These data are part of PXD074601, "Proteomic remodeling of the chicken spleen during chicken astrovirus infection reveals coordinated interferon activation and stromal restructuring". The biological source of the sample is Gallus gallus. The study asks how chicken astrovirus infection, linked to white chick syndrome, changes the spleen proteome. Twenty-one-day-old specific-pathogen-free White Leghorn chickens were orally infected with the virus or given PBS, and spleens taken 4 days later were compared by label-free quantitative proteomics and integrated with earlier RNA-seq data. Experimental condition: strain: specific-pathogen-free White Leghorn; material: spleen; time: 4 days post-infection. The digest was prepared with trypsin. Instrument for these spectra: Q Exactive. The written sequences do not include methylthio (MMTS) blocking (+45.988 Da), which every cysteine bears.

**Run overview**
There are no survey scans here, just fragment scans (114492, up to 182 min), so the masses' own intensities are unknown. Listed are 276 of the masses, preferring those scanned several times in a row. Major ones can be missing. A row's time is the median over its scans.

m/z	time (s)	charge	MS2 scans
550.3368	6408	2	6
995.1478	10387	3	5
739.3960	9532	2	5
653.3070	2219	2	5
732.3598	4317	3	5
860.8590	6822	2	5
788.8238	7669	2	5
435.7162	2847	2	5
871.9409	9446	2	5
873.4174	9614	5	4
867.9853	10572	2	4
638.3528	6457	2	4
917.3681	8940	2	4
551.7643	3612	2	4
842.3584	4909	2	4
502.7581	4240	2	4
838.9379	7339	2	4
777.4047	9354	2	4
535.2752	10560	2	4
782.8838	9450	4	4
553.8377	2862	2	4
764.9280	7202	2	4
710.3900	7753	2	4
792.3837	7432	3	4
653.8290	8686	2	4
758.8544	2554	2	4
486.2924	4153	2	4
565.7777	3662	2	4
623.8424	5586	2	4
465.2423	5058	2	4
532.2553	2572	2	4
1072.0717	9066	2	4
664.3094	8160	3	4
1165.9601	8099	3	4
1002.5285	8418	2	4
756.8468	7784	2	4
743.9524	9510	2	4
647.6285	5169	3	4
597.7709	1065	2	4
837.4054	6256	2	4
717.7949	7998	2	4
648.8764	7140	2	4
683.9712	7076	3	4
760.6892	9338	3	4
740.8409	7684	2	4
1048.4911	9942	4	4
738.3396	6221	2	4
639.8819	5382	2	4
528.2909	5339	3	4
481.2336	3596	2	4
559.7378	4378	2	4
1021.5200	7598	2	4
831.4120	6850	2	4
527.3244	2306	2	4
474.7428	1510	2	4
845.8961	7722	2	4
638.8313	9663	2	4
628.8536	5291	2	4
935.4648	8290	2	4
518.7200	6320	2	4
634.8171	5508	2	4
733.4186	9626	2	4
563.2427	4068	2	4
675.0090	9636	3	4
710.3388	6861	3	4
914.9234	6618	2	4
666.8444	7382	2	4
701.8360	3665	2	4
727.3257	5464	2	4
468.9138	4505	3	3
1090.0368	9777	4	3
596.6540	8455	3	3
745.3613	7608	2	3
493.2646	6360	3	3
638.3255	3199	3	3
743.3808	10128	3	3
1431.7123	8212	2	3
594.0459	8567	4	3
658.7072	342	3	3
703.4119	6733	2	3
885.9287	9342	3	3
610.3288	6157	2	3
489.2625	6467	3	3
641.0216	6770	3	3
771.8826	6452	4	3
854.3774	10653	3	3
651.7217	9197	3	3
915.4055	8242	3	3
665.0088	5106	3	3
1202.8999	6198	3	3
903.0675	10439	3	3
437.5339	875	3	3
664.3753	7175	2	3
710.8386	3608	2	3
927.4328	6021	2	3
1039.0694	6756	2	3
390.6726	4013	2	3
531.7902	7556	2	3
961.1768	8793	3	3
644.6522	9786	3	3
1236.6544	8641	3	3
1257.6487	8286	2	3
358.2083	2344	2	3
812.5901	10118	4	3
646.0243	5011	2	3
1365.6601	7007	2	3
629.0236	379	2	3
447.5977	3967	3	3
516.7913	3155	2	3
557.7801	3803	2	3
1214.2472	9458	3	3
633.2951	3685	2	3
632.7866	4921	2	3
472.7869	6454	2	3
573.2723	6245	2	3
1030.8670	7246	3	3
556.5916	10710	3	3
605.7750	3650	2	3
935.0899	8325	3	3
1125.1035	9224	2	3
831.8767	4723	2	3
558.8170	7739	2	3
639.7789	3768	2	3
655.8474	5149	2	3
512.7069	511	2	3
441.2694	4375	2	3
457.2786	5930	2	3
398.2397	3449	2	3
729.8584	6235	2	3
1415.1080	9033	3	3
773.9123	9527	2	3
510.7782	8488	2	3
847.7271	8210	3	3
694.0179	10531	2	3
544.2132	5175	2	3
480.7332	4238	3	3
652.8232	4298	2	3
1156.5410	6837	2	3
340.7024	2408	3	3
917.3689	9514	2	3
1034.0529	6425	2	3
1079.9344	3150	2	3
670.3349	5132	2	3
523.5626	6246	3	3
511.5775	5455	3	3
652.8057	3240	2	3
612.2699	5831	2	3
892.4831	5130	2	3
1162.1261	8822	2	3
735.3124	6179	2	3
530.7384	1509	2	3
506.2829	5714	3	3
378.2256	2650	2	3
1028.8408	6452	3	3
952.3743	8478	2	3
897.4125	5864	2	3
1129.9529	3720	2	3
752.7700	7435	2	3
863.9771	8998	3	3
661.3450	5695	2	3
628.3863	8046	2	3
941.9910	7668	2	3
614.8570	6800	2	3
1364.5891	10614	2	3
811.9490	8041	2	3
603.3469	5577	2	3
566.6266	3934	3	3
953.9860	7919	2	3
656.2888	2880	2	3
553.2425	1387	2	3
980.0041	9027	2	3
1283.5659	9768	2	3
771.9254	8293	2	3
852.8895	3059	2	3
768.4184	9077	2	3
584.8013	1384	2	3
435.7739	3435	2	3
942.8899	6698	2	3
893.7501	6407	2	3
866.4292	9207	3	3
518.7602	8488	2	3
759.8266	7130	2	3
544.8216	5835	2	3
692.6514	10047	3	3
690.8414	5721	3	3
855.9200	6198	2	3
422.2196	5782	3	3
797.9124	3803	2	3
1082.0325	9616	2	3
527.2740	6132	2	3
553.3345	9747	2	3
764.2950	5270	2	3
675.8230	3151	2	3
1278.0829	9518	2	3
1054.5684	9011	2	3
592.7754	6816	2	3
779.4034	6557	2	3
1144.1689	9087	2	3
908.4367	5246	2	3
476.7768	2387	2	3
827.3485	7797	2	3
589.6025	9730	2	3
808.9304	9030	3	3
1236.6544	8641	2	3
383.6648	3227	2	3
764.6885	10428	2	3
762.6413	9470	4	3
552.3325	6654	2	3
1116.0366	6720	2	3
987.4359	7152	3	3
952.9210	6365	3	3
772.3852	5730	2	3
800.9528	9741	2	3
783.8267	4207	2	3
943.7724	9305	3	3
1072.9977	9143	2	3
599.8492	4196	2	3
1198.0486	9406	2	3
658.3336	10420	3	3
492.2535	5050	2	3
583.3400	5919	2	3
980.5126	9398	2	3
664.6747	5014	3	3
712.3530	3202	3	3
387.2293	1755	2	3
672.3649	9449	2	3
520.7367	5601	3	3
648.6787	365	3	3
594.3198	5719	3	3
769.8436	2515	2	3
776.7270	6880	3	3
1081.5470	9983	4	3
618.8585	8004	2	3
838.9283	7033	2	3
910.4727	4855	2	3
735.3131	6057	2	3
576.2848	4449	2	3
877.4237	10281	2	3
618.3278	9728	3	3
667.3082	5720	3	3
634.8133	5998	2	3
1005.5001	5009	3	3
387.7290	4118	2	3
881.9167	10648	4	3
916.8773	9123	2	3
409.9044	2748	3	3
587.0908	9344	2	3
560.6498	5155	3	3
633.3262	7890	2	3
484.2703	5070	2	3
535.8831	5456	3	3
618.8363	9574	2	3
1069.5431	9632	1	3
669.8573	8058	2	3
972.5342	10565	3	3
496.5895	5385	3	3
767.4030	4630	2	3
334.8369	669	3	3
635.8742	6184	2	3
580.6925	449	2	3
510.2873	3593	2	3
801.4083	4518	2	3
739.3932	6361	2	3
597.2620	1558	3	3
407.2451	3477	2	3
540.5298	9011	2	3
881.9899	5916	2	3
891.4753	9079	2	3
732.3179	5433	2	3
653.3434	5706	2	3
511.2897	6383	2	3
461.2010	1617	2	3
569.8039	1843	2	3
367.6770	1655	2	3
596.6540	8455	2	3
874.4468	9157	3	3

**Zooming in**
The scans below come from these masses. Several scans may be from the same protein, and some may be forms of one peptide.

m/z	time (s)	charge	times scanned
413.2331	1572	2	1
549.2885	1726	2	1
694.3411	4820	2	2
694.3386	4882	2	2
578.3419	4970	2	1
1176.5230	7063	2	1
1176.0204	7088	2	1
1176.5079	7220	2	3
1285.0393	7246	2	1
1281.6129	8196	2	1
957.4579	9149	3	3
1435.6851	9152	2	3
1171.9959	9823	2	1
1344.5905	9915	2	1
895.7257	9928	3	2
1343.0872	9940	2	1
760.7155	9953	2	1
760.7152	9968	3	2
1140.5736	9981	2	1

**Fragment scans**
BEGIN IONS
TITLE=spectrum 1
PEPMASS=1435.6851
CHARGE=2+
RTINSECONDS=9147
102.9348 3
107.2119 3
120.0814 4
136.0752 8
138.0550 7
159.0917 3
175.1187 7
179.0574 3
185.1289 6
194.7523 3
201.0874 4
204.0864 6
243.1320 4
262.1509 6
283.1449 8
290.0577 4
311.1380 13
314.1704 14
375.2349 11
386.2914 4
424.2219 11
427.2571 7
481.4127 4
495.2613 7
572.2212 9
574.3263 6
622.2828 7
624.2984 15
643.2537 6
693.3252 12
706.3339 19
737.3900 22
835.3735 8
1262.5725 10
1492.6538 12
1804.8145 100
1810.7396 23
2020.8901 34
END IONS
Best candidate: YFLAELLSEPSQTENEALESEDLSR
Probability correct: 0.99
Alternatives: none found
Source protein: Somatostatin (SST, P33094)
What each peak is: 120.0814 = F immonium, 136.0752 = Y immonium, 175.1187 = y1+, 185.1289 = int(LA), 201.0874 = int(AE), 243.1320 = int(EL), 262.1509 = y2+, 283.1449 = a2+, 311.1380 = b2+, 314.1704 = int(LAE), 375.2349 = y3+, 424.2219 = b3+, 427.2571 = int(LAEL), 495.2613 = b4+, 624.2984 = b5+, 706.3339 = y6+, 737.3900 = b6+, 835.3735 = y7+, 1262.5725 = y11+, 1492.6538 = y13+, 1804.8145 = y16+, 2020.8901 = y18+

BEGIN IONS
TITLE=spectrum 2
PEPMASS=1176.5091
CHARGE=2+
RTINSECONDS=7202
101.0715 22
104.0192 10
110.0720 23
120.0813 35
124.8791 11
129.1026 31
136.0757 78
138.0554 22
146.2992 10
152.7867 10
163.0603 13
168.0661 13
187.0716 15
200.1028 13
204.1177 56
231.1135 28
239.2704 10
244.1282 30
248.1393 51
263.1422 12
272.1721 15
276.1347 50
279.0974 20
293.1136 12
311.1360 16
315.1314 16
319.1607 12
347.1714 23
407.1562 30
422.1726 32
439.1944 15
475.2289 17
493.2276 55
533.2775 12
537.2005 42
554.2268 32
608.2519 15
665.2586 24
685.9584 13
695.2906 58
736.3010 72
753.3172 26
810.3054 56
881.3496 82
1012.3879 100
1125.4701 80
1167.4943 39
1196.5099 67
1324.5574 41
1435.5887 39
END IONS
Best candidate: QFYDQAFQQALMADSDSSN[+0.9840]GK
Probability correct: 0.90
Alternatives: none found
Source protein: Tetraspanin (CD81, F1NW06)
What each peak is: 101.0715 = a1+, 120.0813 = F immonium, 129.1026 = y1-H2O+, 136.0757 = Y immonium, 187.0716 = int(AD), 200.1028 = int(QA), 248.1393 = a2+, 276.1347 = b2+, 279.0974 = int(YD), 311.1360 = int(FY), 315.1314 = int(DQA), 319.1607 = y3+, 347.1714 = int(QAF), 407.1562 = int(YDQ), 422.1726 = b3-NH3+, 439.1944 = b3+, 475.2289 = int(QAFQ), 493.2276 = y5+, 537.2005 = b4-NH3+, 554.2268 = b4+, 608.2519 = y6+, 665.2586 = b5-NH3+, 695.2906 = y7+, 736.3010 = b6-NH3+, 753.3172 = b6+, 810.3054 = y8+, 881.3496 = y9+, 1012.3879 = y10+, 1125.4701 = y11+, 1167.4943 = parent-H2O++, 1196.5099 = y12+, 1324.5574 = y13+, 1435.5887 = y14-NH3+

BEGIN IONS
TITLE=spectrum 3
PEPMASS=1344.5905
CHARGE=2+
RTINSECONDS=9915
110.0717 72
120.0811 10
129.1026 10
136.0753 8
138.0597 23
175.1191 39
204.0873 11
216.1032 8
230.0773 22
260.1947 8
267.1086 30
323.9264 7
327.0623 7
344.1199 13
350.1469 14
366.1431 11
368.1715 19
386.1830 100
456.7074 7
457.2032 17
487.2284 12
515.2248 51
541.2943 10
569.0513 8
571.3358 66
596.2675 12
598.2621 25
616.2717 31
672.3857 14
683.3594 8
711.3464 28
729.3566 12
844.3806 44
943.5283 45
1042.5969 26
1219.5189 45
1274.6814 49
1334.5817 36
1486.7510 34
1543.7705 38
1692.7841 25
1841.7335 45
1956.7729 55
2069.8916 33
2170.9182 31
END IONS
Best candidate: TFHETLDCCGPDTMVGTLTPLWR at M+3
Probability correct: 0.99
Alternatives: none found
Source protein: Tetraspanin (CD81, F1NW06)
What each peak is: 110.0717 = H immonium, 120.0811 = F immonium, 175.1191 = y1+, 267.1086 = int(HE), 368.1715 = b3-H2O+, 386.1830 = b3+, 487.2284 = a4+, 515.2248 = b4+, 571.3358 = y4+, 598.2621 = b5-H2O+, 616.2717 = b5+, 672.3857 = y5+, 711.3464 = b6-H2O+, 729.3566 = b6+, 844.3806 = b7+, 943.5283 = y8+, 1042.5969 = y9+, 1274.6814 = y11+, 1334.5817 = parent-NH3++, 1486.7510 = y13+, 1543.7705 = y14+, 1692.7841 = y15+, 2069.8916 = y18+, 2170.9182 = y19+

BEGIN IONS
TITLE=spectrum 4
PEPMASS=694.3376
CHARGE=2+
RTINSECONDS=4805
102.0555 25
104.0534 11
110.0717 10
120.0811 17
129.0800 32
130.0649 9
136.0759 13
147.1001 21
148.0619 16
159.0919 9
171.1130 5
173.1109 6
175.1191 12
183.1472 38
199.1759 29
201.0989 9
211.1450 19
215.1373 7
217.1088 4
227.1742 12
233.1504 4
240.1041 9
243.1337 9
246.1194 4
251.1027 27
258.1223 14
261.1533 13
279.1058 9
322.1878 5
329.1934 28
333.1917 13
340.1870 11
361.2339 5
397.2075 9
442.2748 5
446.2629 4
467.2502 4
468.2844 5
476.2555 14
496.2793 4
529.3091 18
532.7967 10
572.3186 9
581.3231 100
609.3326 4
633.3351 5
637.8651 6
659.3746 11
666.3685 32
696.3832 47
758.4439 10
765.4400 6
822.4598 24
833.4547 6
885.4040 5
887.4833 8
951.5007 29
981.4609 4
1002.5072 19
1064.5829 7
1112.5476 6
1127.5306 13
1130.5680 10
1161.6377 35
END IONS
Best candidate: GAEQDEVRLELE
Probability correct: 0.90
Alternatives: none found
Source protein: Somatostatin (SST, P33094)
What each peak is: 102.0555 = E immonium, 148.0619 = y1+, 243.1337 = y2-H2O+, 659.3746 = y5+, 758.4439 = y6+, 885.4040 = b8+, 887.4833 = y7+, 981.4609 = b9-NH3+, 1002.5072 = y8+, 1112.5476 = y9-H2O+, 1127.5306 = b10+, 1130.5680 = y9+

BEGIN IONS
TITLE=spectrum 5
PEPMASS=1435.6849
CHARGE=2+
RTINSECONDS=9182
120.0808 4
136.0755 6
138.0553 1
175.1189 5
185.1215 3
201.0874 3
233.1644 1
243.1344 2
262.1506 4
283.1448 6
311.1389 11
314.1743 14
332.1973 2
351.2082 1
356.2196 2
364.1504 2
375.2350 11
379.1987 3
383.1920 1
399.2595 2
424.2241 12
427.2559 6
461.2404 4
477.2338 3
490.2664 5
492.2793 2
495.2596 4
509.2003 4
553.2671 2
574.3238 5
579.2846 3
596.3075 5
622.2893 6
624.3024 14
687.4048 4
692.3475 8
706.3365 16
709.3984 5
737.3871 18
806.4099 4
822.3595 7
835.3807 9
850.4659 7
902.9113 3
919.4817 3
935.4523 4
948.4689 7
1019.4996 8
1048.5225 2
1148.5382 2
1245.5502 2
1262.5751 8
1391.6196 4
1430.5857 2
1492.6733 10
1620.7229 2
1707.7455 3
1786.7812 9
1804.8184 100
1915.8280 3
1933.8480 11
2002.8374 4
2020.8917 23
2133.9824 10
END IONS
Same precursor as scan 1. The peaks in common include that scan's y2+, y3+, y6+, y7+, y11+, y13+, y16+ and y18+.
Best candidate: YFLAELLSEPSQTENEALESEDLSR
Probability correct: 0.99
Alternatives: none found
Source protein: Somatostatin (SST, P33094)
What each peak is: 120.0808 = F immonium, 136.0755 = Y immonium, 175.1189 = y1+, 201.0874 = int(AE), 243.1344 = int(EL), 262.1506 = y2+, 283.1448 = a2+, 311.1389 = b2+, 332.1973 = int(FLA), 356.2196 = int(ELL), 375.2350 = y3+, 424.2241 = b3+, 427.2559 = int(LAEL), 461.2404 = int(FLAE), 490.2664 = y4+, 495.2596 = b4+, 596.3075 = a5+, 624.3024 = b5+, 706.3365 = y6+, 737.3871 = b6+, 835.3807 = y7+, 850.4659 = b7+, 902.9113 = y16++, 948.4689 = y8+, 1019.4996 = y9+, 1148.5382 = y10+, 1245.5502 = y11-NH3+, 1262.5751 = y11+, 1391.6196 = y12+, 1492.6733 = y13+, 1620.7229 = y14+, 1804.8184 = y16+, 1933.8480 = y17+, 2020.8917 = y18+, 2133.9824 = y19+

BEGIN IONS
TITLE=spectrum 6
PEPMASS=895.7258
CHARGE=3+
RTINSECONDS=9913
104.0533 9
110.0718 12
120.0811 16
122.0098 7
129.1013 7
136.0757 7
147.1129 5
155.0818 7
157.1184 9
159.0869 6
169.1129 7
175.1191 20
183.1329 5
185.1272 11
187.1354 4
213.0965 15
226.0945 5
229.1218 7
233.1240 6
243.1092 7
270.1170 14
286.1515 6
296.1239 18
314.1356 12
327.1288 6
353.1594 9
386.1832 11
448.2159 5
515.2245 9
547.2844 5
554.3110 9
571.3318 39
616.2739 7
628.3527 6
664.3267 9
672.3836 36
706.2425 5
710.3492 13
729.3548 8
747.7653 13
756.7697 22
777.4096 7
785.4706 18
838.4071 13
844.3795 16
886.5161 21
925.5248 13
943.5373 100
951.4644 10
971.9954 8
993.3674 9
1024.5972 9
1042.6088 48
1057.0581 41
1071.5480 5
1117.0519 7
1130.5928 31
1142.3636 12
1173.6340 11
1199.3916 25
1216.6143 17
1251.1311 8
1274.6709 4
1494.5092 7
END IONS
Best candidate: TFHETLDCCGPDTMVGTLTPLWR
Probability correct: 0.99
Alternatives: none found
Source protein: Tetraspanin (CD81, F1NW06)
What each peak is: 104.0533 = M immonium, 110.0718 = H immonium, 120.0811 = F immonium, 155.0818 = int(GP), 175.1191 = y1+, 296.1239 = int(PDT-H2O), 314.1356 = int(PDT), 386.1832 = b3+, 515.2245 = b4+, 554.3110 = y4-NH3+, 571.3318 = y4+, 616.2739 = b5+, 672.3836 = y5+, 706.2425 = b12++, 729.3548 = b6+, 747.7653 = b13-H2O++, 756.7697 = b13++, 785.4706 = y6+, 844.3795 = b7+, 886.5161 = y7+, 925.5248 = y8-H2O+, 943.5373 = y8+, 993.3674 = b8+, 1024.5972 = y9-H2O+, 1042.6088 = y9+, 1142.3636 = b9+, 1173.6340 = y10+, 1199.3916 = b10+, 1274.6709 = y11+, 1494.5092 = b13-H2O+
Another precursor seems to contribute: LANQFGIYRPVTDLFLQYVSADR/3 at m/z 896.14, with 185.1272 = b2+, 448.2159 = y4+, 547.2844 = y5+, 710.3492 = y6+, 838.4071 = y7+

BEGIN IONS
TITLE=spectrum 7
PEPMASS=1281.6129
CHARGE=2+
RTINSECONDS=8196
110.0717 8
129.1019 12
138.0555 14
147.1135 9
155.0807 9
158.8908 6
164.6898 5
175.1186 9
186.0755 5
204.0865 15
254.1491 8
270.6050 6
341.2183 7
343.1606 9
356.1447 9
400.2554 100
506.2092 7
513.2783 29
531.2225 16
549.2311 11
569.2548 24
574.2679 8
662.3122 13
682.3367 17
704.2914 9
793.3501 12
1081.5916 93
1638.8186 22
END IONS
Best candidate: ASTTGMIMMDDVEVPEENVLPGVK
Probability correct: 0.90
Alternatives: none found
Source protein: Glutaryl-CoA dehydrogenase, mitochondrial (GCDH, A0A8V0X9H4)
What each peak is: 129.1019 = y1-H2O+, 147.1135 = y1+, 155.0807 = int(PG), 254.1491 = int(PGV), 343.1606 = b4-H2O+, 356.1447 = int(PEE), 400.2554 = y4+, 531.2225 = b6-H2O+, 549.2311 = b6+, 569.2548 = int(PEENV), 662.3122 = b7+, 682.3367 = int(PEENVL), 793.3501 = b8+, 1081.5916 = y10+, 1638.8186 = y15+

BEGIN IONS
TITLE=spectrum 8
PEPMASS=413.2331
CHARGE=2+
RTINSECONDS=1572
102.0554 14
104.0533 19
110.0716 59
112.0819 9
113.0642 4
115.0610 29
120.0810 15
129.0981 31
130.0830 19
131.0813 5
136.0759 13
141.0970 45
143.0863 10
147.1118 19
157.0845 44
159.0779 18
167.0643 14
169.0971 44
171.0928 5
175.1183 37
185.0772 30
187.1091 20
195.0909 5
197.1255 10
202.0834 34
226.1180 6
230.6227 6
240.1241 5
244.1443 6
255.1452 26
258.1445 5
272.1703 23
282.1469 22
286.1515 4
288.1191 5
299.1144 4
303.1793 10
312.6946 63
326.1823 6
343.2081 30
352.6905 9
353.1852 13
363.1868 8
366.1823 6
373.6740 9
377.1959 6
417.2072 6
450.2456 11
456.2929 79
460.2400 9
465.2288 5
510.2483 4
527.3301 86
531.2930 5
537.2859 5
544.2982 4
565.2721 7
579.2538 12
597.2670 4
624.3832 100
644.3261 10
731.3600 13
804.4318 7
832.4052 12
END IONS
Best candidate: SNPALAPR
Probability correct: 0.99
Alternatives: none found
Source protein: Somatostatin (SST, P33094)
What each peak is: 169.0971 = int(PA), 175.1183 = y1+, 202.0834 = b2+, 255.1452 = y2-NH3+, 272.1703 = y2+, 312.6946 = y6++, 326.1823 = y3-NH3+, 343.2081 = y3+, 456.2929 = y4+, 527.3301 = y5+, 624.3832 = y6+

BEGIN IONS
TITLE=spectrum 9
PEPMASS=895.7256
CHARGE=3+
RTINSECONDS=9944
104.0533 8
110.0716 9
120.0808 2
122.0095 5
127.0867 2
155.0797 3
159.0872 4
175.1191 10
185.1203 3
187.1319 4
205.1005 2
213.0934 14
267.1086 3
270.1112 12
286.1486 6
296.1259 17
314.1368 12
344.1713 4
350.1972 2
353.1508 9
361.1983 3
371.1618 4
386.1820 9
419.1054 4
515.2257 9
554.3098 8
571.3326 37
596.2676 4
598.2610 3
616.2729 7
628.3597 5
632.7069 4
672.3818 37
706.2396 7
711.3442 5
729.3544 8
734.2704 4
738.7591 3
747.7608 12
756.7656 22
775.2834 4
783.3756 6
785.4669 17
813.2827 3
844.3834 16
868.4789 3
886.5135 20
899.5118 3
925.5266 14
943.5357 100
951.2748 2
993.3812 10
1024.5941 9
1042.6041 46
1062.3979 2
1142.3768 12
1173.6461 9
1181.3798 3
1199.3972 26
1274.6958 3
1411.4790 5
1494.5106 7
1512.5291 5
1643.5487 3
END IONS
The same precursor as scan 6. Shared peaks include scan 6's y4+, y5+, y6+, y7+, y8+, y9+, y10+ and y11+.
Best candidate: TFHETLDCCGPDTMVGTLTPLWR
Probability correct: 0.99
Alternatives: none found
Source protein: Tetraspanin (CD81, F1NW06)
What each peak is: 104.0533 = M immonium, 110.0716 = H immonium, 120.0808 = F immonium, 127.0867 = int(GP-CO), 155.0797 = int(GP), 175.1191 = y1+, 267.1086 = int(HE), 296.1259 = int(PDT-H2O), 314.1368 = int(PDT), 344.1713 = y2-NH3+, 361.1983 = y2+, 386.1820 = b3+, 419.1054 = int(CGPD), 515.2257 = b4+, 554.3098 = y4-NH3+, 571.3326 = y4+, 598.2610 = b5-H2O+, 616.2729 = b5+, 672.3818 = y5+, 706.2396 = b12++, 711.3442 = b6-H2O+, 729.3544 = b6+, 747.7608 = b13-H2O++, 756.7656 = b13++, 785.4669 = y6+, 813.2827 = b14-H2O++, 844.3834 = b7+, 886.5135 = y7+, 925.5266 = y8-H2O+, 943.5357 = y8+, 993.3812 = b8+, 1024.5941 = y9-H2O+, 1042.6041 = y9+, 1142.3768 = b9+, 1173.6461 = y10+, 1181.3798 = b10-H2O+, 1199.3972 = b10+, 1274.6958 = y11+, 1411.4790 = b12+, 1494.5106 = b13-H2O+, 1512.5291 = b13+

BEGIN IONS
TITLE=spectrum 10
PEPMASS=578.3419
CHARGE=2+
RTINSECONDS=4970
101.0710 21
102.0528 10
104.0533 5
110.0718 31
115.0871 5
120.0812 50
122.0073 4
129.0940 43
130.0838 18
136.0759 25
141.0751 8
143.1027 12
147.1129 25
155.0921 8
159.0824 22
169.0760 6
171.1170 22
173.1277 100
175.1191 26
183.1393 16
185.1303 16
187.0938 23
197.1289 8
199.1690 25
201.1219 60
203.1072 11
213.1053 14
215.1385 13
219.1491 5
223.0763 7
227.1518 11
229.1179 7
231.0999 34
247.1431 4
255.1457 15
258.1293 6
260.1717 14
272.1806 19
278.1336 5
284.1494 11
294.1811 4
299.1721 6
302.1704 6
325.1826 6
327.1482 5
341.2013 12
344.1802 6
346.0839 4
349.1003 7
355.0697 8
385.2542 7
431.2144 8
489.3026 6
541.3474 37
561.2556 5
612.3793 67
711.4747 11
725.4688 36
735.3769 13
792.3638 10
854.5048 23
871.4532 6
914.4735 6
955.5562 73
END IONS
Best candidate: TVTEIAGVIPR
Probability correct: 0.99
Alternatives: none found
Source protein: Replication factor C subunit 4 (RFC4, A0A1L1RUB9)
What each peak is: 173.1277 = a2+, 175.1191 = y1+, 185.1303 = int(IA), 201.1219 = b2+, 255.1457 = y2-NH3+, 302.1704 = b3+, 344.1802 = int(TEI), 385.2542 = y3+, 431.2144 = b4+, 541.3474 = y5+, 612.3793 = y6+, 725.4688 = y7+, 854.5048 = y8+, 955.5562 = y9+

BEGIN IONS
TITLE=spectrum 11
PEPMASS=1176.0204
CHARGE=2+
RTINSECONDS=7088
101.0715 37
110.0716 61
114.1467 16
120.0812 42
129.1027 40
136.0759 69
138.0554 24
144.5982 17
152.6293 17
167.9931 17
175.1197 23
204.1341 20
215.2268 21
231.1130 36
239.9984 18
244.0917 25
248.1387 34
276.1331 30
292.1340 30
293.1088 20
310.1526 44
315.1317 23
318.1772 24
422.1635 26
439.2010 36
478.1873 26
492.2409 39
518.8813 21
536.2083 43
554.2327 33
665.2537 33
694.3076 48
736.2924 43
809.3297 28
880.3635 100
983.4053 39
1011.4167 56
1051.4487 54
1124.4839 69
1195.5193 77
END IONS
Relative to scan 2, the neutral mass is about 0.98 Da lighter. The peaks in common include that scan's b2+, b3+ and b4+. Shifted by that mass: scan 2's y3+ to 318.1772, y5+ to 492.2409, y7+ to 694.3076, y8+ to 809.3297, y9+ to 880.3635.
Best candidate: QFYDQAFQQALMADSDSSNGK
Probability correct: 0.99
Alternatives: none found
Source protein: Tetraspanin (CD81, F1NW06)
What each peak is: 101.0715 = a1+, 120.0812 = F immonium, 129.1027 = y1-H2O+, 136.0759 = Y immonium, 204.1341 = y2+, 244.0917 = int(DQ), 248.1387 = a2+, 276.1331 = b2+, 315.1317 = int(DQA), 318.1772 = y3+, 422.1635 = b3-NH3+, 439.2010 = b3+, 492.2409 = y5+, 536.2083 = b4-H2O+, 554.2327 = b4+, 665.2537 = b5-NH3+, 694.3076 = y7+, 736.2924 = b6-NH3+, 809.3297 = y8+, 880.3635 = y9+, 1011.4167 = y10+, 1124.4839 = y11+, 1195.5193 = y12+

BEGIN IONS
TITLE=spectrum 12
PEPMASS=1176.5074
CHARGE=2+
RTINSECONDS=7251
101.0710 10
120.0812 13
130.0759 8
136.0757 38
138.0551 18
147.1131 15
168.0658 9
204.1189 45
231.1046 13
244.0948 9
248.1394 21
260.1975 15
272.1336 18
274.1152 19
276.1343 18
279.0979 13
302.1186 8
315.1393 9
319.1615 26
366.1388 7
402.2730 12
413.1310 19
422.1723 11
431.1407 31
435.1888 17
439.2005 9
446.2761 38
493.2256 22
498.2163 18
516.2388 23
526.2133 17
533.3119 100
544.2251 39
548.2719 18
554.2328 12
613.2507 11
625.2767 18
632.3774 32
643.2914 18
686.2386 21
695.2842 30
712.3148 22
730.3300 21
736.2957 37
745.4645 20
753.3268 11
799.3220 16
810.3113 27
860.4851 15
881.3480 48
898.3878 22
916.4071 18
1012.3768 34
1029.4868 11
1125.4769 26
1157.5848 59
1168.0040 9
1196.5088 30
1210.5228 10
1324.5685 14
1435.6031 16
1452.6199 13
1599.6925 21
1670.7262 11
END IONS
Same precursor as scan 2. The peaks in common include that scan's y5+, y7+, y8+, y9+, y10+, y11+, y12+ and y13+.
Best candidate: QFYDQAFQQALMADSDSSN[+0.9840]GK
Probability correct: 0.90
Alternatives: none found
Source protein: Tetraspanin (CD81, F1NW06)
What each peak is: 101.0710 = a1+, 120.0812 = F immonium, 136.0757 = Y immonium, 147.1131 = y1+, 248.1394 = a2+, 276.1343 = b2+, 319.1615 = y3+, 422.1723 = b3-NH3+, 439.2005 = b3+, 493.2256 = y5+, 695.2842 = y7+, 736.2957 = b6-NH3+, 753.3268 = b6+, 810.3113 = y8+, 881.3480 = y9+, 1012.3768 = y10+, 1125.4769 = y11+, 1168.0040 = parent-NH3++, 1196.5088 = y12+, 1210.5228 = b10-NH3+, 1324.5685 = y13+, 1435.6031 = y14-NH3+, 1452.6199 = y14+, 1599.6925 = y15+, 1670.7262 = y16+

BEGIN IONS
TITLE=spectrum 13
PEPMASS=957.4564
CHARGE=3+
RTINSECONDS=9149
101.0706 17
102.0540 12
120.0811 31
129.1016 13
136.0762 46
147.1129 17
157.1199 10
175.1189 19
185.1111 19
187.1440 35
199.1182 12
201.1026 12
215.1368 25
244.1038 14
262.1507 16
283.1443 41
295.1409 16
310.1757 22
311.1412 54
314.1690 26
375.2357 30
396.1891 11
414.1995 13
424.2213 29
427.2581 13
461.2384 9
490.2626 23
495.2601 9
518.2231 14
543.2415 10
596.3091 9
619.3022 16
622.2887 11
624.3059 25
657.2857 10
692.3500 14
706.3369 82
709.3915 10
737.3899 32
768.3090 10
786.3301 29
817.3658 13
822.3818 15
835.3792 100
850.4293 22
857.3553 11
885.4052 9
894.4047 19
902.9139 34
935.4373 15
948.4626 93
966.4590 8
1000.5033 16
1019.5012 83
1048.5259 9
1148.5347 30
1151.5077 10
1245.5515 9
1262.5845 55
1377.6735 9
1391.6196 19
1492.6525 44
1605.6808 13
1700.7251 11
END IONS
The same neutral mass as scan 5, in a different charge state. Shared peaks include that scan's y6+, y7+, y8+, y9+, y10+, y11+, y12+ and y16++.
Best candidate: YFLAELLSEPSQTENEALESEDLSR
Probability correct: 0.99
Alternatives: none found
Source protein: Somatostatin (SST, P33094)
What each peak is: 101.0706 = Q immonium, 102.0540 = E immonium, 120.0811 = F immonium, 136.0762 = Y immonium, 175.1189 = y1+, 262.1507 = y2+, 283.1443 = a2+, 311.1412 = b2+, 314.1690 = int(LAE), 375.2357 = y3+, 414.1995 = int(PSQT), 424.2213 = b3+, 427.2581 = int(LAEL), 461.2384 = int(FLAE), 490.2626 = y4+, 495.2601 = b4+, 543.2415 = int(PSQTE), 596.3091 = a5+, 619.3022 = y5+, 624.3059 = b5+, 657.2857 = int(PSQTEN), 706.3369 = y6+, 709.3915 = a6+, 737.3899 = b6+, 817.3658 = y7-H2O+, 835.3792 = y7+, 894.4047 = y16-NH3++, 902.9139 = y16++, 948.4626 = y8+, 1019.5012 = y9+, 1048.5259 = b9-H2O+, 1148.5347 = y10+, 1245.5515 = y11-NH3+, 1262.5845 = y11+, 1391.6196 = y12+

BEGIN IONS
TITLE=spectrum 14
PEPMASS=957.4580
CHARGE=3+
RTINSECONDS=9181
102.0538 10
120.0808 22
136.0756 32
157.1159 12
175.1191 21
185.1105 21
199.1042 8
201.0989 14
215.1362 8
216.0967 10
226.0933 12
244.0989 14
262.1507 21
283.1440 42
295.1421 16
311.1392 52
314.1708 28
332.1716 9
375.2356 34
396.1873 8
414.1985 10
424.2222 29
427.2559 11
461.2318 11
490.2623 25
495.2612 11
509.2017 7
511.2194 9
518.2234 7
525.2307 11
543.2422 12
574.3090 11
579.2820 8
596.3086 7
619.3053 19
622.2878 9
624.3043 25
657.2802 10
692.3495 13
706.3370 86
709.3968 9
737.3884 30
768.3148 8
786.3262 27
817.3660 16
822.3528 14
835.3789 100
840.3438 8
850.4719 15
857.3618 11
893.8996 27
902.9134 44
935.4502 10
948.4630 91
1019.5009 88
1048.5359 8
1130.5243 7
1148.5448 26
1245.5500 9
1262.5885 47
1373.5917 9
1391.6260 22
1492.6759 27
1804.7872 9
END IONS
Same neutral mass as scan 5, in a different charge state and at about the same time. Shared peaks include scan 5's y7+, y8+, y9+, y10+, y11+, y12+, y13+ and y16++.
Best candidate: YFLAELLSEPSQTENEALESEDLSR
Probability correct: 0.99
Alternatives: none found
Source protein: Somatostatin (SST, P33094)
What each peak is: 102.0538 = E immonium, 120.0808 = F immonium, 136.0756 = Y immonium, 175.1191 = y1+, 216.0967 = int(SQ), 262.1507 = y2+, 283.1440 = a2+, 311.1392 = b2+, 314.1708 = int(LAE), 375.2356 = y3+, 414.1985 = int(PSQT), 424.2222 = b3+, 427.2559 = int(LAEL), 490.2623 = y4+, 495.2612 = b4+, 543.2422 = int(PSQTE), 596.3086 = a5+, 619.3053 = y5+, 624.3043 = b5+, 657.2802 = int(PSQTEN), 706.3370 = y6+, 709.3968 = a6+, 737.3884 = b6+, 817.3660 = y7-H2O+, 835.3789 = y7+, 850.4719 = b7+, 902.9134 = y16++, 948.4630 = y8+, 1019.5009 = y9+, 1048.5359 = b9-H2O+, 1130.5243 = y10-H2O+, 1148.5448 = y10+, 1245.5500 = y11-NH3+, 1262.5885 = y11+, 1391.6260 = y12+, 1492.6759 = y13+

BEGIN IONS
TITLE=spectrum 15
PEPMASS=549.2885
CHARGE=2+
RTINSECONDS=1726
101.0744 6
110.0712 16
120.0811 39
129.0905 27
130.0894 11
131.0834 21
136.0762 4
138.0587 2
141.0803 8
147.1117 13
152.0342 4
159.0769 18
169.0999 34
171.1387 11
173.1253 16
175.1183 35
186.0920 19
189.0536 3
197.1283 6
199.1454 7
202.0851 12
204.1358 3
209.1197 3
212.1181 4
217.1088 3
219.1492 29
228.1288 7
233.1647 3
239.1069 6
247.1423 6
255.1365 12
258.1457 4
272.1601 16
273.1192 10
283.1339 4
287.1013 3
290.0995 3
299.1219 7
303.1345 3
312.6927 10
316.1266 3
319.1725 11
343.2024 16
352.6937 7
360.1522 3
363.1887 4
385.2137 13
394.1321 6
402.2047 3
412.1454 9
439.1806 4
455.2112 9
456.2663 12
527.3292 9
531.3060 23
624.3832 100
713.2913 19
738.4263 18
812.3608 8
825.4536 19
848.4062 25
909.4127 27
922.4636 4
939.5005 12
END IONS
Relative to scan 8, this peptide measures about 272.11 Da heavier. Shared peaks include that scan's y1+, y3+, y5+, y6+ and y6++.
Best candidate: SANSNPALAPR
Probability correct: 0.99
Alternatives: none found
Source protein: Somatostatin (SST, P33094)
What each peak is: 131.0834 = a2+, 159.0769 = b2+, 175.1183 = y1+, 273.1192 = b3+, 312.6927 = y6++, 316.1266 = int(NSN), 343.2024 = y3+, 360.1522 = b4+, 527.3292 = y5+, 624.3832 = y6+, 738.4263 = y7+, 825.4536 = y8+, 922.4636 = y9-NH3+, 939.5005 = y9+

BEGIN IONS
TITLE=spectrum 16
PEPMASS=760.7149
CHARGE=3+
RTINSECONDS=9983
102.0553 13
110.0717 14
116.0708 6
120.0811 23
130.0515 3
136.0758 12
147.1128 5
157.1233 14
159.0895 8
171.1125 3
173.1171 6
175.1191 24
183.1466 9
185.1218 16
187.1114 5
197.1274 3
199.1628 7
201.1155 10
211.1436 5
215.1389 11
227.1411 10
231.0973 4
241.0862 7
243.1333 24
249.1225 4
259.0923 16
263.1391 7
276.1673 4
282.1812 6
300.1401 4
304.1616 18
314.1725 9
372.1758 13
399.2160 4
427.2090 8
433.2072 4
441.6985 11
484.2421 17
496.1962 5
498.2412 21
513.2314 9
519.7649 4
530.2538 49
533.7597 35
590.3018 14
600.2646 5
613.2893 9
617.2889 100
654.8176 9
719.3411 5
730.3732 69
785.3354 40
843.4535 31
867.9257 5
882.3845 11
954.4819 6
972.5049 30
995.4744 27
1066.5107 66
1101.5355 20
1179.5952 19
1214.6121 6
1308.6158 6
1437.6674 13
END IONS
Best candidate: AAFHWGDPLALEELLSPEER
Probability correct: 0.99
Alternatives: none found
Source protein: Glutaryl-CoA dehydrogenase, mitochondrial (GCDH, A0A8V0X9H4)
What each peak is: 102.0553 = E immonium, 110.0717 = H immonium, 120.0811 = F immonium, 159.0895 = W immonium, 175.1191 = y1+, 211.1436 = int(PL), 215.1389 = int(LE-CO), 231.0973 = int(EE-CO), 243.1333 = int(LE), 259.0923 = int(EE), 282.1812 = int(PLA), 300.1401 = y5-H2O++, 304.1616 = y2+, 314.1725 = int(ALE), 372.1758 = int(LEE), 399.2160 = a4+, 427.2090 = b4+, 433.2072 = y3+, 441.6985 = b8++, 496.1962 = int(HWGD), 498.2412 = b9++, 513.2314 = y4-NH3+, 530.2538 = y4+, 533.7597 = b10++, 590.3018 = b11++, 600.2646 = y5-NH3+, 613.2893 = b5+, 617.2889 = y5+, 654.8176 = b12++, 719.3411 = b13++, 730.3732 = y6+, 785.3354 = b7+, 843.4535 = y7+, 882.3845 = b8+, 954.4819 = y8-H2O+, 972.5049 = y8+, 995.4744 = b9+, 1066.5107 = b10+, 1101.5355 = y9+, 1179.5952 = b11+, 1437.6674 = b13+

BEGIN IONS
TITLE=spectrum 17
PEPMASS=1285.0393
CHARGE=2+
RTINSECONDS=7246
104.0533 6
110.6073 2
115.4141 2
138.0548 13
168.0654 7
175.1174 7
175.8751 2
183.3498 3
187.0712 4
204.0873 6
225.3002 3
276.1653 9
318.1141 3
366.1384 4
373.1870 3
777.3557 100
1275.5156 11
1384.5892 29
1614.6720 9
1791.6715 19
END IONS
Best candidate: GEMLGCFGLTEPNHGSDPGSMETR at M+1
Probability correct: 0.90
Alternatives: none found
Source protein: Glutaryl-CoA dehydrogenase, mitochondrial (GCDH, A0A8V0X9H4)
What each peak is: 104.0533 = M immonium, 175.1174 = y1+, 187.0712 = b2+, 276.1653 = y2+, 318.1141 = b3+, 777.3557 = y7+, 1275.5156 = parent-H2O++, 1384.5892 = y13+, 1614.6720 = y15+

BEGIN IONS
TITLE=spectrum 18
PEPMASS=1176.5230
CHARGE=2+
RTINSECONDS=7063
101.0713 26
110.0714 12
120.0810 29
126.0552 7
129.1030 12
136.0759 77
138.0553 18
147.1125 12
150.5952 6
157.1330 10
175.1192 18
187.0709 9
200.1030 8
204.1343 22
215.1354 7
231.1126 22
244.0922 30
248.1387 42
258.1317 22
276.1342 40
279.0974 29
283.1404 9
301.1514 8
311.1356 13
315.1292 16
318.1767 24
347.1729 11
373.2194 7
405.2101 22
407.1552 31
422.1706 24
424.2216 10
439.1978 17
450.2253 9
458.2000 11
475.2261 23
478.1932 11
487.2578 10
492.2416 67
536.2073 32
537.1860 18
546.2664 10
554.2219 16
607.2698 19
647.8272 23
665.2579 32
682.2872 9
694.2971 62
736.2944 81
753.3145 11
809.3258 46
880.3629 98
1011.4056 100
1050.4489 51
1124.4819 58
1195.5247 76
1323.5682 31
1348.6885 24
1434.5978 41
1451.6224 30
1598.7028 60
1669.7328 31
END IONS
Best candidate: QFYDQAFQQALMADSDSSNGK at M+1
Probability correct: 0.99
Alternatives: none found
Source protein: Tetraspanin (CD81, F1NW06)
What each peak is: 101.0713 = a1+, 120.0810 = F immonium, 129.1030 = y1-H2O+, 136.0759 = Y immonium, 147.1125 = y1+, 187.0709 = int(AD), 200.1030 = int(QA), 204.1343 = y2+, 244.0922 = int(DQ), 248.1387 = a2+, 276.1342 = b2+, 279.0974 = int(YD), 301.1514 = y3-NH3+, 315.1292 = int(DQA), 318.1767 = y3+, 347.1729 = int(QAF), 405.2101 = y4+, 407.1552 = int(YDQ), 422.1706 = b3-NH3+, 439.1978 = b3+, 475.2261 = int(QAFQ), 478.1932 = int(YDQA), 492.2416 = y5+, 536.2073 = b4-H2O+, 554.2219 = b4+, 607.2698 = y6+, 665.2579 = b5-NH3+, 682.2872 = b5+, 694.2971 = y7+, 736.2944 = b6-NH3+, 753.3145 = b6+, 809.3258 = y8+, 880.3629 = y9+, 1011.4056 = y10+, 1124.4819 = y11+, 1195.5247 = y12+, 1323.5682 = y13+, 1434.5978 = y14-NH3+, 1451.6224 = y14+, 1598.7028 = y15+, 1669.7328 = y16+

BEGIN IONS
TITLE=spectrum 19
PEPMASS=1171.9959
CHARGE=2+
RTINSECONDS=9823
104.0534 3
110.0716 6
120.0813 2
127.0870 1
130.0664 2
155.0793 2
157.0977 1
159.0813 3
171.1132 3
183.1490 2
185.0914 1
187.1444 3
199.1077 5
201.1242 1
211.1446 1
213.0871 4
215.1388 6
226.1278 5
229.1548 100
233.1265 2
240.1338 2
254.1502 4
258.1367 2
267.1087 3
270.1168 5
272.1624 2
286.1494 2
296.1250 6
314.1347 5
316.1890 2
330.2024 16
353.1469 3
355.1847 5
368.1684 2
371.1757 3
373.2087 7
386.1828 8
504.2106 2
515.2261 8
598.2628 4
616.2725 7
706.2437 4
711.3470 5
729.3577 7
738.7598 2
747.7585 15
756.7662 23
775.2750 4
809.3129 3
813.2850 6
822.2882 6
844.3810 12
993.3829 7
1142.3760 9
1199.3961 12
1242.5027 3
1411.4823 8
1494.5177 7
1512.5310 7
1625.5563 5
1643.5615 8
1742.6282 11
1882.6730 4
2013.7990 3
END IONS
Compared with scan 9, this peptide measures about 342.18 Da lighter. Shared peaks include that scan's b7+, b8+, b9+, b10+, b12+, b12++, b13+ and b13++. Shifted by that mass: scan 9's y4+ to 229.1548 (y2+ here), y5+ to 330.2024 (y3+ here).
Best candidate: TFHETLDCCGPDTMVGTLTPL
Probability correct: 0.99
Alternatives: none found
Source protein: Tetraspanin (CD81, F1NW06)
What each peak is: 104.0534 = M immonium, 110.0716 = H immonium, 120.0813 = F immonium, 157.0977 = int(VG), 171.1132 = int(TP-CO), 185.0914 = int(PD-CO), 187.1444 = int(TL-CO), 199.1077 = int(TP), 211.1446 = y2-H2O+, 213.0871 = int(PD), 215.1388 = int(TL), 229.1548 = y2+, 254.1502 = int(GTL-H2O), 267.1087 = int(HE), 272.1624 = int(GTL), 296.1250 = int(PDT-H2O), 314.1347 = int(PDT), 316.1890 = int(TLT), 330.2024 = y3+, 368.1684 = b3-H2O+, 373.2087 = int(GTLT), 386.1828 = b3+, 515.2261 = b4+, 598.2628 = b5-H2O+, 616.2725 = b5+, 706.2437 = b12++, 711.3470 = b6-H2O+, 729.3577 = b6+, 747.7585 = b13-H2O++, 756.7662 = b13++, 813.2850 = b14-H2O++, 822.2882 = b14++, 844.3810 = b7+, 993.3829 = b8+, 1142.3760 = b9+, 1199.3961 = b10+, 1411.4823 = b12+, 1494.5177 = b13-H2O+, 1512.5310 = b13+, 1625.5563 = b14-H2O+, 1643.5615 = b14+, 1742.6282 = b15+, 2013.7990 = b18+

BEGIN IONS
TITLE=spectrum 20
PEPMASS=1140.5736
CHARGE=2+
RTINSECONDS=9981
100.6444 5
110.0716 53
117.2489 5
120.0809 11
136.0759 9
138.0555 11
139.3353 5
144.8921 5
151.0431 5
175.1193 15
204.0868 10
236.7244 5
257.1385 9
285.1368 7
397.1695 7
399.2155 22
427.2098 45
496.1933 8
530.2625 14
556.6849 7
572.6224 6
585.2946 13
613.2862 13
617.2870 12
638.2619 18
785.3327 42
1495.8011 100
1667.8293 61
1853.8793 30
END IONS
Same neutral mass as scan 16, in a different charge state and at about the same time. Recurring here: scan 16's b4+, b5+, b7+, y1+, y4+ and y5+.
Best candidate: AAFHWGDPLALEELLSPEER
Probability correct: 0.90
Alternatives: none found
Source protein: Glutaryl-CoA dehydrogenase, mitochondrial (GCDH, A0A8V0X9H4)
What each peak is: 110.0716 = H immonium, 120.0809 = F immonium, 175.1193 = y1+, 257.1385 = int(FH-CO), 285.1368 = int(FH), 399.2155 = a4+, 427.2098 = b4+, 496.1933 = int(HWGD), 530.2625 = y4+, 585.2946 = a5+, 613.2862 = b5+, 617.2870 = y5+, 785.3327 = b7+, 1495.8011 = y13+, 1667.8293 = y15+

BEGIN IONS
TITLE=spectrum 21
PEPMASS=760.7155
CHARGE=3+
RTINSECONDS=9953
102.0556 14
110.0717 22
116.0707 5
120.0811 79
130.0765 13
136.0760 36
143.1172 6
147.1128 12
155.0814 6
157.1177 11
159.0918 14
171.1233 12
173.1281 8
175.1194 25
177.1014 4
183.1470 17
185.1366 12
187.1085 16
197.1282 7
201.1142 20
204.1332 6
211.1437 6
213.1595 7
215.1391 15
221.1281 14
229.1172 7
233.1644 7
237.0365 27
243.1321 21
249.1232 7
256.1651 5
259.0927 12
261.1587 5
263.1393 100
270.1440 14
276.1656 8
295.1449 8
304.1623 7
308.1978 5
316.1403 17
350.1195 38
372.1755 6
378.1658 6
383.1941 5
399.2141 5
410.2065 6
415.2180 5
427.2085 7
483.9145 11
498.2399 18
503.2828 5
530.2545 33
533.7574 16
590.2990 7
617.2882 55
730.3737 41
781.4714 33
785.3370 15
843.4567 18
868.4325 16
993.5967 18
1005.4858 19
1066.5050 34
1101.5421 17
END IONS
The same precursor as scan 16. The peaks in common include scan 16's b11++, y1+, y2+, y4+, y5+, y6+, y7+ and y9+.
Best candidate: AAFHWGDPLALEELLSPEER
Probability correct: 0.99
Alternatives: none found
Source protein: Glutaryl-CoA dehydrogenase, mitochondrial (GCDH, A0A8V0X9H4)
What each peak is: 102.0556 = E immonium, 110.0717 = H immonium, 120.0811 = F immonium, 159.0918 = W immonium, 175.1194 = y1+, 304.1623 = y2+, 372.1755 = int(LEE), 383.1941 = int(GDPL), 399.2141 = a4+, 427.2085 = b4+, 498.2399 = b9++, 530.2545 = y4+, 533.7574 = b10++, 590.2990 = b11++, 617.2882 = y5+, 730.3737 = y6+, 785.3370 = b7+, 843.4567 = y7+, 1066.5050 = b10+, 1101.5421 = y9+

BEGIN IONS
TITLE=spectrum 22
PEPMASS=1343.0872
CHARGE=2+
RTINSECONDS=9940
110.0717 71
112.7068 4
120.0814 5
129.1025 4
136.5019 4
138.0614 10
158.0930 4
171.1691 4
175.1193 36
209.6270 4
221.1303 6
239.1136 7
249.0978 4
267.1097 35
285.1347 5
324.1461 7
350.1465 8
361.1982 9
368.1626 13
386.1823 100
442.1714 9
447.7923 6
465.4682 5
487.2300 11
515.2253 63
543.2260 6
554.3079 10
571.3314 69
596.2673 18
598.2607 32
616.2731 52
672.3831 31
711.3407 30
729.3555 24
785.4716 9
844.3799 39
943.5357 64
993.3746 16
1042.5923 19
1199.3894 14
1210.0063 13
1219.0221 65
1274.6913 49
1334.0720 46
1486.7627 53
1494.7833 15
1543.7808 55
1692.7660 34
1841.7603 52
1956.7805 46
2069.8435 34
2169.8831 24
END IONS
The same neutral mass as scan 6, at another charge and at about the same time. The peaks in common include that scan's b10+, y1+, y4+, y5+, y6+, y8+, y9+ and y11+.
Best candidate: TFHETLDCCGPDTMVGTLTPLWR
Probability correct: 0.99
Alternatives: none found
Source protein: Tetraspanin (CD81, F1NW06)
What each peak is: 110.0717 = H immonium, 120.0814 = F immonium, 158.0930 = y1-NH3+, 175.1193 = y1+, 221.1303 = a2+, 239.1136 = int(HE-CO), 249.0978 = int(HE-H2O), 267.1097 = int(HE), 285.1347 = int(FH), 361.1982 = y2+, 386.1823 = b3+, 487.2300 = a4+, 515.2253 = b4+, 554.3079 = y4-NH3+, 571.3314 = y4+, 598.2607 = b5-H2O+, 616.2731 = b5+, 672.3831 = y5+, 711.3407 = b6-H2O+, 729.3555 = b6+, 785.4716 = y6+, 844.3799 = b7+, 943.5357 = y8+, 993.3746 = b8+, 1042.5923 = y9+, 1199.3894 = b10+, 1210.0063 = y21-H2O++, 1219.0221 = y21++, 1274.6913 = y11+, 1334.0720 = parent-H2O++, 1486.7627 = y13+, 1543.7808 = y14+, 1692.7660 = y15+, 1841.7603 = y16+, 1956.7805 = y17+

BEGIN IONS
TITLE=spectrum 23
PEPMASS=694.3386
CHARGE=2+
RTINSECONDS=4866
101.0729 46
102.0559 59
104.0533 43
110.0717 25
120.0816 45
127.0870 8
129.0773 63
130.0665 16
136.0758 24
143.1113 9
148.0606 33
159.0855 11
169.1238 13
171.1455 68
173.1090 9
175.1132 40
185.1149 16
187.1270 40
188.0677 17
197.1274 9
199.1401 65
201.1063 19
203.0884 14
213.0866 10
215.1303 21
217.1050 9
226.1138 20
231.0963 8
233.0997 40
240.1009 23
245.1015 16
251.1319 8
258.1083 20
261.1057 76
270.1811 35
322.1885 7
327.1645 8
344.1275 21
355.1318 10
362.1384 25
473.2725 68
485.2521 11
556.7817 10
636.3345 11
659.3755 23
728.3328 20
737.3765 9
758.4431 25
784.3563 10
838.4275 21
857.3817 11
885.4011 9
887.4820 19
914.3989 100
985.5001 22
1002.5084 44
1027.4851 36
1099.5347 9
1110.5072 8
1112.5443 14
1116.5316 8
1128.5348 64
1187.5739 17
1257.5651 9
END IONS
The same precursor as scan 4. Shared peaks include that scan's b8+, y1+, y5+, y6+, y7+ and y8+.
Best candidate: GAEQDEVRLELE
Probability correct: 0.99
Alternatives: none found
Source protein: Somatostatin (SST, P33094)
What each peak is: 101.0729 = a2+, 102.0559 = E immonium, 148.0606 = y1+, 240.1009 = b3-H2O+, 258.1083 = b3+, 556.7817 = y9-H2O++, 659.3755 = y5+, 758.4431 = y6+, 885.4011 = b8+, 887.4820 = y7+, 1002.5084 = y8+, 1110.5072 = b10-NH3+

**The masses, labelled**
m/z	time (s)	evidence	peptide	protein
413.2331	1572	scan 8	SNPALAPR	SST
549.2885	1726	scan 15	SANSNPALAPR	SST
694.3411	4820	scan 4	GAEQDEVRLELE	SST
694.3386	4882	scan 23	GAEQDEVRLELE	SST
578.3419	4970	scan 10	TVTEIAGVIPR	RFC4
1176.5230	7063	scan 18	QFYDQAFQQALMADSDSSNGK at M+1	CD81
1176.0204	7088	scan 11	QFYDQAFQQALMADSDSSNGK	CD81
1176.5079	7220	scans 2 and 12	QFYDQAFQQALMADSDSSN[+0.9840]GK	CD81
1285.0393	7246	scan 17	GEMLGCFGLTEPNHGSDPGSMETR at M+1	GCDH
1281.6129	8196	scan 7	ASTTGMIMMDDVEVPEENVLPGVK	GCDH
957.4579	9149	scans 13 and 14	YFLAELLSEPSQTENEALESEDLSR	SST
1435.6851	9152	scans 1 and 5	YFLAELLSEPSQTENEALESEDLSR	SST
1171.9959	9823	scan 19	TFHETLDCCGPDTMVGTLTPL	CD81
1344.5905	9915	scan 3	TFHETLDCCGPDTMVGTLTPLWR at M+3	CD81
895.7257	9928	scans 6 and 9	TFHETLDCCGPDTMVGTLTPLWR	CD81
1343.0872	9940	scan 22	TFHETLDCCGPDTMVGTLTPLWR	CD81
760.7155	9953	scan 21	AAFHWGDPLALEELLSPEER	GCDH
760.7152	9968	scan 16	AAFHWGDPLALEELLSPEER	GCDH
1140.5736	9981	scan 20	AAFHWGDPLALEELLSPEER	GCDH

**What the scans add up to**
- Scans 1, 4, 5, 8, 13, 14, 15 and 23: 4 peptides of Somatostatin (SST, P33094). These scans cover residues 51-87 and 89-99 of its 116 residues.
- Scans 2, 3, 6, 9, 11, 12, 18, 19 and 22: 3 peptides of Tetraspanin (CD81, F1NW06). These scans cover residues 125-145 and 150-172 of its 237 residues.
- Scans 7, 16, 17, 20 and 21: 3 peptides of Glutaryl-CoA dehydrogenase, mitochondrial (GCDH, A0A8V0X9H4). These scans cover residues 28-47, 153-176 and 241-264 of its 517 residues.